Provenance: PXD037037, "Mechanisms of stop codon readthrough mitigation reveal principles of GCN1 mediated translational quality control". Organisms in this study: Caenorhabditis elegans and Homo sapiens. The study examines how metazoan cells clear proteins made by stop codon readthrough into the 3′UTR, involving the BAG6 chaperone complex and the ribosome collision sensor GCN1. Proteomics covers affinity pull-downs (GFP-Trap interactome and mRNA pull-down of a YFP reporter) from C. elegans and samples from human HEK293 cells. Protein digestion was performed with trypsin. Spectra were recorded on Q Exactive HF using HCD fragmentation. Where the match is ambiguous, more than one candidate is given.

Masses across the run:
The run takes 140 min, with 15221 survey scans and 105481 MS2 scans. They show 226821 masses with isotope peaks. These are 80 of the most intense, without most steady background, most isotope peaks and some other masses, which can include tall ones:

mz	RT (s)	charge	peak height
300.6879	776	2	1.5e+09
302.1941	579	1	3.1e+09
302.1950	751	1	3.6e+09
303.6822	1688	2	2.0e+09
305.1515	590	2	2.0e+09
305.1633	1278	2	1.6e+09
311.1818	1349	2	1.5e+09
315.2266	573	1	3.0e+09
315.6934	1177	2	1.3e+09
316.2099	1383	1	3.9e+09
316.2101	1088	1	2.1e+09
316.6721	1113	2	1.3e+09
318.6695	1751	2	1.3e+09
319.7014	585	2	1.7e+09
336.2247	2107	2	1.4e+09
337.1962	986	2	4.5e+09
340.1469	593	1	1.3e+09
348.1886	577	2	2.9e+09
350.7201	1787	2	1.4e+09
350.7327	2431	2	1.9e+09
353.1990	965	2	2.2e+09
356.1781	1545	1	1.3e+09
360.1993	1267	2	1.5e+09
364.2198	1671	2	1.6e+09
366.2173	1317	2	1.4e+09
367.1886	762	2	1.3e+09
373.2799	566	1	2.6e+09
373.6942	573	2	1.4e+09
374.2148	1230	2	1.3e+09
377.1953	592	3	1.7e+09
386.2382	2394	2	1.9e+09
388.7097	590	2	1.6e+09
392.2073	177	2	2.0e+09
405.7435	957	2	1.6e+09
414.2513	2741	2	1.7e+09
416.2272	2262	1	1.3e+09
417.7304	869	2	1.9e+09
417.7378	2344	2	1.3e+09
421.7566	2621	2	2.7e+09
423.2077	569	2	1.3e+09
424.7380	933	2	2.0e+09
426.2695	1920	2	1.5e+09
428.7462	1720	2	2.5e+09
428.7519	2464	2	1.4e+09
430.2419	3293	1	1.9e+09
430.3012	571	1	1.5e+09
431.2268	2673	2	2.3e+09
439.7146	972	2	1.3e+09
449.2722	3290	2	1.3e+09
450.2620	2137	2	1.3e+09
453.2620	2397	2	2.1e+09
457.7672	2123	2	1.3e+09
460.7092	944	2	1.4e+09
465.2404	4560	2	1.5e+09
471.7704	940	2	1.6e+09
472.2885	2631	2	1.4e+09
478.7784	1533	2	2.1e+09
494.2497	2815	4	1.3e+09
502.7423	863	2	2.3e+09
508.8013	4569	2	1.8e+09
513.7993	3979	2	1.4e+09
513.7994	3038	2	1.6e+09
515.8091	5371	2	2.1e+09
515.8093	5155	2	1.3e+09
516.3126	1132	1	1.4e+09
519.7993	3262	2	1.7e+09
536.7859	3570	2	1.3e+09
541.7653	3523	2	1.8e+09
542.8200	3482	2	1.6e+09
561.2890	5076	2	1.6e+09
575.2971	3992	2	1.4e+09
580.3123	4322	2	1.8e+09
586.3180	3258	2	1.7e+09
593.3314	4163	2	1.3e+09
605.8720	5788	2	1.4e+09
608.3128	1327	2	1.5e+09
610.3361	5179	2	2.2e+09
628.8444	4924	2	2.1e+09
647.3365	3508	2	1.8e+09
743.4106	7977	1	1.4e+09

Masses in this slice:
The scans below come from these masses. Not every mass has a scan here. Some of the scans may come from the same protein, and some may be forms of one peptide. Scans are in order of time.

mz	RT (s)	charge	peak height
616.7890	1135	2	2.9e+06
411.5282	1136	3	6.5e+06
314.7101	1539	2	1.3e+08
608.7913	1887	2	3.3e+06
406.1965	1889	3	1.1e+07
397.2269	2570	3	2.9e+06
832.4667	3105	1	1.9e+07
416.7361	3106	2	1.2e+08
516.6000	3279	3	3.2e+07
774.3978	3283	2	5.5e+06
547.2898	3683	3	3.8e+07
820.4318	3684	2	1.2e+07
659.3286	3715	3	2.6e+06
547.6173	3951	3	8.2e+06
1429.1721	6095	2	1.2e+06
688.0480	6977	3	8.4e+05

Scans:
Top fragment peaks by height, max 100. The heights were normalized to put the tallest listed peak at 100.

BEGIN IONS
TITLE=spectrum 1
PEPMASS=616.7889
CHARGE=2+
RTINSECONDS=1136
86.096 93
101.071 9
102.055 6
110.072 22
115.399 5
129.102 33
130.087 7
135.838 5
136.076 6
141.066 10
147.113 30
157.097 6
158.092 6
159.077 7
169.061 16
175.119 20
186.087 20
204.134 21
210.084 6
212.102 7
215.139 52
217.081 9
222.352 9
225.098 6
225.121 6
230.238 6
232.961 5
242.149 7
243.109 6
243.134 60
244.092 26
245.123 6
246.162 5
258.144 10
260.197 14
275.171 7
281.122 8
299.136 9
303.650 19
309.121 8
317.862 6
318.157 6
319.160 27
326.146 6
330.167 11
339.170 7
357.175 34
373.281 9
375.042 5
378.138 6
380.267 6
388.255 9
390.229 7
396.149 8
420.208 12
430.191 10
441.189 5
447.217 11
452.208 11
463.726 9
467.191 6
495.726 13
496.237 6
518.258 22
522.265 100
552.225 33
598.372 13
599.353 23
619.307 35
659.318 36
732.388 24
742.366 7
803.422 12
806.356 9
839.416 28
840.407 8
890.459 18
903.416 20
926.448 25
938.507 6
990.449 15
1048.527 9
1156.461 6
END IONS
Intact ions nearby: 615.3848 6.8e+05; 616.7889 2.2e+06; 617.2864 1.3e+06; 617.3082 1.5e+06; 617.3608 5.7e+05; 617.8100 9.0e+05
Suggested sequence: IESPM[Oxidation]HPYSR [high]
Identified fragments: 522.27 -> y4; 86.10 -> immonium L/I; 243.13 -> b2; 215.14 -> a2; 659.32 -> y5; 839.42 -> y7-64; 926.45 -> y8-64; 110.07 -> immonium H; 903.42 -> y7; 175.12 -> y1; 990.45 -> y8; 495.73 -> y8(2+); 420.21 -> y7-64(2+); 452.21 -> y7(2+); 330.17 -> b3; 463.73 -> y8-64(2+); 806.36 -> y6; 742.37 -> y6-64; 245.12 -> y2-17; 225.12 -> b2-18; 136.08 -> immonium Y; 158.09 -> y1-17; 102.06 -> immonium E

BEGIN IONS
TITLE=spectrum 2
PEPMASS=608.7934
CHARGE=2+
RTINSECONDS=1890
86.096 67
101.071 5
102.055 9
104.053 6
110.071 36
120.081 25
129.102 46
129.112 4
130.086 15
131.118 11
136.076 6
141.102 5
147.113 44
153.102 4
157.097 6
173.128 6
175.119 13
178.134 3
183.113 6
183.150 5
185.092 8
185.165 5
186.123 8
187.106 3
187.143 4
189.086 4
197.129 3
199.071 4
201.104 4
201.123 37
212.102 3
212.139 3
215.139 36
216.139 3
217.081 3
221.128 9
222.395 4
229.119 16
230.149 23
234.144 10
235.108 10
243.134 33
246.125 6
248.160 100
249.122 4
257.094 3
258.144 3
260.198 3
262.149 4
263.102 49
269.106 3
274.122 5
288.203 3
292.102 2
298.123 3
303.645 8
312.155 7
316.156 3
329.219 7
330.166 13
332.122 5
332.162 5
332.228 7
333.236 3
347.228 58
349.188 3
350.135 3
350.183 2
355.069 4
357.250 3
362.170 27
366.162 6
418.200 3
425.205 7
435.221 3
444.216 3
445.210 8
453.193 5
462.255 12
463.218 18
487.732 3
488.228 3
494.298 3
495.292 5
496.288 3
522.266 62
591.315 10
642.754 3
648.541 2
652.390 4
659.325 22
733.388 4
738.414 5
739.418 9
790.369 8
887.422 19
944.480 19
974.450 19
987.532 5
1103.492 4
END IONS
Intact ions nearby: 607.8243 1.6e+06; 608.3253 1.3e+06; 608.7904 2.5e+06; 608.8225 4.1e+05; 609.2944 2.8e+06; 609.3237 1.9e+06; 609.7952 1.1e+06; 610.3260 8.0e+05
Against scan 1, this peptide measures about 15.99 Da lighter. Shared peaks include that scan's b2, b3, y1, y4 and y5. Shifted by that mass, divided by the ion's charge: scan 1's y6 to 790.37, y7 to 887.42, y7(2+) to 444.22, y8 to 974.45, y8(2+) to 487.73.
Suggested sequence: IESPMHPYSR [high]
Identified fragments: 86.10 -> immonium L/I; 522.27 -> y4; 110.07 -> immonium H; 215.14 -> a2; 243.13 -> b2; 659.33 -> y5; 887.42 -> y7; 974.45 -> y8; 330.17 -> b3; 175.12 -> y1; 102.06 -> immonium E; 790.37 -> y6; 312.16 -> b3-18; 136.08 -> immonium Y; 104.05 -> immonium M; 366.16 -> internal PMH; 453.19 -> internal SPMH; 1103.49 -> y9; 262.15 -> y2; 129.11 -> immonium R; 444.22 -> y7(2+); 487.73 -> y8(2+)

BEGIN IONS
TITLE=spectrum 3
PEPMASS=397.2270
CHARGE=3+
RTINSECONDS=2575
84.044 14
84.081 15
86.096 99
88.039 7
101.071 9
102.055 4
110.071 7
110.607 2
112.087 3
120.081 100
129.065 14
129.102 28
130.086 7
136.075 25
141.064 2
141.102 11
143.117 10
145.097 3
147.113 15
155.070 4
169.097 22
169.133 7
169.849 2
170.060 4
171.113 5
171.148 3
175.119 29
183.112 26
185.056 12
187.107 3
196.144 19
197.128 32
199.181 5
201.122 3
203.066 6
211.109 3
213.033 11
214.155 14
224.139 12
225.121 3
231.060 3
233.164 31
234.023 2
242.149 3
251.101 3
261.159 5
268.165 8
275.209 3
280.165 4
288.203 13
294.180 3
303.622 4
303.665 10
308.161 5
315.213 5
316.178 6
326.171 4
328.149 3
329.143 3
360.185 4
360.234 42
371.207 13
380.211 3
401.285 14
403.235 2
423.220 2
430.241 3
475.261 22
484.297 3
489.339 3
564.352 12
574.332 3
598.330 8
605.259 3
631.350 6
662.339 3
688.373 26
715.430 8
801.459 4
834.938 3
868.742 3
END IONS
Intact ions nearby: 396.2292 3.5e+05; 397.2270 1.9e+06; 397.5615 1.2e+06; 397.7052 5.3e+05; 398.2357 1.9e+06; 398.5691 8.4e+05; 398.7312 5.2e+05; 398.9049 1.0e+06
Suggested sequence: FVIDVGVERR [medium]
Identified fragments: 120.08 -> immonium F; 86.10 -> immonium L/I; 360.23 -> b3; 175.12 -> y1; 475.26 -> b4; 84.04 -> immonium E-18; 715.43 -> y6; 88.04 -> immonium D; 631.35 -> b6; 102.06 -> immonium E; 280.17 -> y4(2+); 574.33 -> b5; 112.09 -> immonium R-17

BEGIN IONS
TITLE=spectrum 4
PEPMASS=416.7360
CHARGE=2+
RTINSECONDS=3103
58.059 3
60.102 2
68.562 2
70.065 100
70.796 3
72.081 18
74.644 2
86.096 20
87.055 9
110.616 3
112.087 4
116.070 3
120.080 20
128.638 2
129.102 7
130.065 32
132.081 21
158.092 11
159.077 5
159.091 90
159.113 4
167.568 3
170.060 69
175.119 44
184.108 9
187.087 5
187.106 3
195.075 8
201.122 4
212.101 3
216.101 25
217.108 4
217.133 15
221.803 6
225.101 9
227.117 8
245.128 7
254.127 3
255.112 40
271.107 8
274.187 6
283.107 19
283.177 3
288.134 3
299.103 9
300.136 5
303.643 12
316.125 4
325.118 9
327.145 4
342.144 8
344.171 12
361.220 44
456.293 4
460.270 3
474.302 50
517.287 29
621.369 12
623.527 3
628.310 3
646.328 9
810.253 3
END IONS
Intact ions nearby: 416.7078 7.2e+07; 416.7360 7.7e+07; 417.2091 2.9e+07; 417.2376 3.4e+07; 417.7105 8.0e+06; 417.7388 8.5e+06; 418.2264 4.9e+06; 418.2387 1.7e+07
Suggested sequence: NPFLSVR [high]
Identified fragments: 70.07 -> immonium P; 474.30 -> y4; 361.22 -> y3; 175.12 -> y1; 120.08 -> immonium F; 86.10 -> immonium L/I; 72.08 -> immonium V; 217.13 -> internal PF-28; 621.37 -> y5; 158.09 -> y1-17; 87.06 -> a1; 184.11 -> a2; 342.14 -> b3-17; 195.08 -> b2-17; 245.13 -> internal PF; 274.19 -> y2; 456.29 -> y4-18; 112.09 -> immonium R-17; 159.11 -> internal SV-28; 201.12 -> internal LS; 212.10 -> b2; 187.11 -> internal SV

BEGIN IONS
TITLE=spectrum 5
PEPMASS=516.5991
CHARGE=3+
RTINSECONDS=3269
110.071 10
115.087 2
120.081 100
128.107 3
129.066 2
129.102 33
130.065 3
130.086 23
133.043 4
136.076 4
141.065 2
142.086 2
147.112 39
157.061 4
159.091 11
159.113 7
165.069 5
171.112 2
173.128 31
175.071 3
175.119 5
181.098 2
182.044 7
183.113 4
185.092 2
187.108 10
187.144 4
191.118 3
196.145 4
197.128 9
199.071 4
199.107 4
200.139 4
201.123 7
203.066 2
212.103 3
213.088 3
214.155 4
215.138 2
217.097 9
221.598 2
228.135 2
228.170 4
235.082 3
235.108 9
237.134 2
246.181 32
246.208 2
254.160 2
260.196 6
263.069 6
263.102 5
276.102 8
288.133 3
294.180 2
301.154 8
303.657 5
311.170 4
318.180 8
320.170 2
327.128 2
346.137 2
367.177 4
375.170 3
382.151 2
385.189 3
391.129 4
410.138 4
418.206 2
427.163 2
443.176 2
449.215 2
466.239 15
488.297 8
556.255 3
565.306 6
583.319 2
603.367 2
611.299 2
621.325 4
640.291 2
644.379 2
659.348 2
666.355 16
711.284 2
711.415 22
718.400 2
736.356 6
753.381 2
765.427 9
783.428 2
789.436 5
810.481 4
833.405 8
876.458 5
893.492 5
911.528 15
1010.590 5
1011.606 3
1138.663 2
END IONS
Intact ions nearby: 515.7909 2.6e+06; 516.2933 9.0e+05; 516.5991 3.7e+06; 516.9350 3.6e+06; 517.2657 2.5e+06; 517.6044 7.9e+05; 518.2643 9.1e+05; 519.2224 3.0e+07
Suggested sequence: FDM[Oxidation]QVTVPRPDVK [high]
Identified fragments: 120.08 -> immonium F; 147.11 -> y1; 129.10 -> y1-18; 246.18 -> y2; 130.09 -> y1-17; 711.42 -> y6; 911.53 -> y8; 466.24 -> internal PRPD; 235.11 -> a2; 565.31 -> internal PRPDV; 1010.59 -> y9; 263.10 -> b2; 810.48 -> y7; 228.17 -> y2-18; 391.13 -> internal DM[Oxidation]Q; 410.14 -> b3; 375.17 -> internal M[Oxidation]QV; 346.14 -> b3-64; 1138.66 -> y10

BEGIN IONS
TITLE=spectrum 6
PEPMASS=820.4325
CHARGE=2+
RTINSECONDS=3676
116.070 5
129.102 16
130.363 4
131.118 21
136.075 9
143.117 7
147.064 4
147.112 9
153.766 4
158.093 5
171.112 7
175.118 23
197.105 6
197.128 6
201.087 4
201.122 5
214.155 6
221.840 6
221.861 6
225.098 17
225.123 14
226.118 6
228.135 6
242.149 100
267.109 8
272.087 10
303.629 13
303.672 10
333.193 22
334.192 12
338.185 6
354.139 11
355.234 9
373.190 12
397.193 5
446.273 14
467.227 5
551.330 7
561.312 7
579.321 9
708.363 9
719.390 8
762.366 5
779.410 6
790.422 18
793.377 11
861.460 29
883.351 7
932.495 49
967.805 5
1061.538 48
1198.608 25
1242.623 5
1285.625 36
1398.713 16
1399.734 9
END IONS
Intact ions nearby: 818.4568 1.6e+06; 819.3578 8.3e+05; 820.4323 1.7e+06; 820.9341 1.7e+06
Suggested sequence: LQISHEAAAC[Carbamidomethyl]ITGLR [high]
Identified fragments: 242.15 -> b2; 932.50 -> y9; 1061.54 -> y10; 1285.63 -> y12; 861.46 -> y8; 1198.61 -> y11; 175.12 -> y1; 790.42 -> y7; 225.10 -> internal SH; 1398.71 -> y13; 446.27 -> y4; 225.12 -> b2-17; 354.14 -> internal SHE; 708.36 -> b6; 579.32 -> b5; 355.23 -> b3; 719.39 -> y6; 267.11 -> internal HE; 551.33 -> a5; 143.12 -> internal GL-28; 171.11 -> internal GL; 561.31 -> b5-18; 779.41 -> b7; 214.16 -> a2; 197.11 -> internal SH-28; 467.23 -> internal ISHE; 201.12 -> internal IS; 762.37 -> b7-17; 158.09 -> y1-17; 201.09 -> internal EA

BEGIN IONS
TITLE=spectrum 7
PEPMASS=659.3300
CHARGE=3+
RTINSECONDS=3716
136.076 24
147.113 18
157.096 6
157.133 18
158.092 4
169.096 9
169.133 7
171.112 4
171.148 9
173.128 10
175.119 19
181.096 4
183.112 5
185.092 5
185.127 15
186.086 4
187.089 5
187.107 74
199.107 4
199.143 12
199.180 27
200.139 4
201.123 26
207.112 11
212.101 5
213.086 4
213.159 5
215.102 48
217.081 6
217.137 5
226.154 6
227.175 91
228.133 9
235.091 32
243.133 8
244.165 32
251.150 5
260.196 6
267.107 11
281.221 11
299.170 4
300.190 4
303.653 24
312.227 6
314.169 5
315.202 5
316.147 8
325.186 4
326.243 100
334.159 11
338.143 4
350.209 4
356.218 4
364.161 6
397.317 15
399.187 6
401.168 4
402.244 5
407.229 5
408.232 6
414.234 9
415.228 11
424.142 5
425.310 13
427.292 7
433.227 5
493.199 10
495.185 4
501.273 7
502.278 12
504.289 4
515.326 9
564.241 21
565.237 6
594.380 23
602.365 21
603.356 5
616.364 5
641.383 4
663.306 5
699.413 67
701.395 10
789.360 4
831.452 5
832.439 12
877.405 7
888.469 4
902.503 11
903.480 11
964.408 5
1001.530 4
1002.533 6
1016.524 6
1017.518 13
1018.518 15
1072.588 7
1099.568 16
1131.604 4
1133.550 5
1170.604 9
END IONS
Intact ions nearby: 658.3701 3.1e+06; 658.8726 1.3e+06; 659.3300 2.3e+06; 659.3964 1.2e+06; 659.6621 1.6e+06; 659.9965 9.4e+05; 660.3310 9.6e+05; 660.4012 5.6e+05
Suggested sequence: DVVPEHEAPSSEPSLNLR [high]
Identified fragments: 187.11 -> a2; 699.41 -> y6; 215.10 -> b2; 564.24 -> internal PEHEA; 602.37 -> y5; 175.12 -> y1; 1099.57 -> y10; 493.20 -> internal PEHE; 515.33 -> y4; 1170.60 -> y11; 877.41 -> b8; 364.16 -> internal PEH; 1002.53 -> y9; 314.17 -> b3; 402.24 -> y3; 338.14 -> internal HEA; 350.21 -> y6(2+); 401.17 -> internal PSSE; 158.09 -> y1-17

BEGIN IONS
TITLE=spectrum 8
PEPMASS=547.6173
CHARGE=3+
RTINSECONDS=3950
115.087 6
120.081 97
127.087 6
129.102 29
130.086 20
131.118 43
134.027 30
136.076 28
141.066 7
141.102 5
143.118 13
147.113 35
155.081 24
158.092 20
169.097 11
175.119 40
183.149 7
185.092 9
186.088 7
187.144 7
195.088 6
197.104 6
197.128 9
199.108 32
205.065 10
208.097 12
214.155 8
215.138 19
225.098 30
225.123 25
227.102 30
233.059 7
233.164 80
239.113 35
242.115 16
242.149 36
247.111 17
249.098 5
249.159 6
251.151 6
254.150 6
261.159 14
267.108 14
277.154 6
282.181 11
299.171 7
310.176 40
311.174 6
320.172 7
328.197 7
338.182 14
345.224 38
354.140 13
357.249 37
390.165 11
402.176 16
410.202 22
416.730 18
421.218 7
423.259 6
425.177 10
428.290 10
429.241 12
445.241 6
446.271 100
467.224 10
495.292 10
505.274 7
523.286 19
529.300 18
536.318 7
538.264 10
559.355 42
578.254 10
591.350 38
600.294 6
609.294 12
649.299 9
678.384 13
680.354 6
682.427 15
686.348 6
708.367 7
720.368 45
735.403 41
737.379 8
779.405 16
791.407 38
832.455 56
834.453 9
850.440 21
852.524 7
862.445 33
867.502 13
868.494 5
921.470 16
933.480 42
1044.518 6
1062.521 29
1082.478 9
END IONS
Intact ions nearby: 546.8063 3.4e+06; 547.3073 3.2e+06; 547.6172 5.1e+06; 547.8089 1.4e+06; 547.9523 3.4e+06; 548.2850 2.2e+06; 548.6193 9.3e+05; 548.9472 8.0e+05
Suggested sequence: no confident match

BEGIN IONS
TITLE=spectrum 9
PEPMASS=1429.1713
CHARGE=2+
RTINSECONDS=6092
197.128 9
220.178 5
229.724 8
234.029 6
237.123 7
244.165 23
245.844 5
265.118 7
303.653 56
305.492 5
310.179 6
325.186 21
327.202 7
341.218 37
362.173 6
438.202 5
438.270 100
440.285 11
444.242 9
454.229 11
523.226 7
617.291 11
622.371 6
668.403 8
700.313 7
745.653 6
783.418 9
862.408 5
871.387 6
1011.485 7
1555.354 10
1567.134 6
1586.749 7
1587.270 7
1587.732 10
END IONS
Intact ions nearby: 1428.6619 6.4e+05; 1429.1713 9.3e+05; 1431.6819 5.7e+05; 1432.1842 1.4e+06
Suggested sequence: TYPVQEYFLEDC[Carbamidomethyl]IQM[Oxidation]THFVPPPK picked at isotope +2 [low]; or TYPVQEYFLEDC[Carbamidomethyl]IQ[Deamidated]M[Oxidation]THFVPPPK picked at isotope +1 [very low]
The 1 Da shift has two readings: isotope or deamidation.
Identified fragments for the first candidate: 438.27 -> y4; 341.22 -> y3; 244.17 -> y2; 325.19 -> internal PVQ; 454.23 -> internal PVQE; 617.29 -> internal PVQEY; 265.12 -> b2; 237.12 -> a2; 362.17 -> b3

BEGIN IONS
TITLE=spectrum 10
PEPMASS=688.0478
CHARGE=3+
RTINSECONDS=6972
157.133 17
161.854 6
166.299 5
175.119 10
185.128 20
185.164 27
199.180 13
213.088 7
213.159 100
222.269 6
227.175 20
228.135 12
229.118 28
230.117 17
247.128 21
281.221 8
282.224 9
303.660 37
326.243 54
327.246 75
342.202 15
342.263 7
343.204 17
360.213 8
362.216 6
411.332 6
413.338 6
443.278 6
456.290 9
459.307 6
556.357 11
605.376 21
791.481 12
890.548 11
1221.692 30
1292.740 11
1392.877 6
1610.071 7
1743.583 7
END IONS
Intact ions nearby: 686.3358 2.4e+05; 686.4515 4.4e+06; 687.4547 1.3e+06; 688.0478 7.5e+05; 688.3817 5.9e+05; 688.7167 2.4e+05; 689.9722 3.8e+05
Suggested sequence: LAETQNIAPSFVK[Carboxymethyl]GFLLR [low]
Identified fragments: 1221.69 -> y10; 605.38 -> y5; 185.13 -> b2; 157.13 -> a2; 791.48 -> y6; 890.55 -> y7; 1292.74 -> y11; 175.12 -> y1

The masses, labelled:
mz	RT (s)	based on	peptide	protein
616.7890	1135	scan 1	IESPM[Oxidation]HPYSR	YME1L1
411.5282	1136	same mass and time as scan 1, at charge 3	IESPM[Oxidation]HPYSR	YME1L1
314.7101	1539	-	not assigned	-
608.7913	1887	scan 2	IESPMHPYSR	YME1L1
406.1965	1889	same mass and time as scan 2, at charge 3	IESPMHPYSR	YME1L1
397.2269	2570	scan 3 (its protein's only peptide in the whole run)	FVIDVGVERR (uncertain)	DHX32, if the peptide is right (rests on one peptide)
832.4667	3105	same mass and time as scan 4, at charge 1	NPFLSVR	YME1L1
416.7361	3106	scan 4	NPFLSVR	YME1L1
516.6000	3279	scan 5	FDM[Oxidation]QVTVPRPDVK	YME1L1
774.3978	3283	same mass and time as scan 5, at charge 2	FDM[Oxidation]QVTVPRPDVK	YME1L1
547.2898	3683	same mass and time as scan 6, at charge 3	LQISHEAAAC[Carbamidomethyl]ITGLR	DHX9
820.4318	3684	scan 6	LQISHEAAAC[Carbamidomethyl]ITGLR	DHX9
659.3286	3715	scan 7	DVVPEHEAPSSEPSLNLR	a variant or close relative of YME1L1
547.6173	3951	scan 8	not assigned	-
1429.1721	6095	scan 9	TYPVQEYFLEDC[Carbamidomethyl]IQM[Oxidation]THFVPPPK picked at isotope +2 (uncertain)	DHX9, if the peptide is right
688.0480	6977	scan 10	LAETQNIAPSFVK[Carboxymethyl]GFLLR (only a guess)	YME1L1, if the peptide is right

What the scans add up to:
- Scans 1, 2, 4, 5 and 7: 4 peptides of ATP-dependent zinc metalloprotease YME1L1 (YME1L1, Q96TA2, Homo sapiens) or of its close relatives. Scan 10 may belong here too.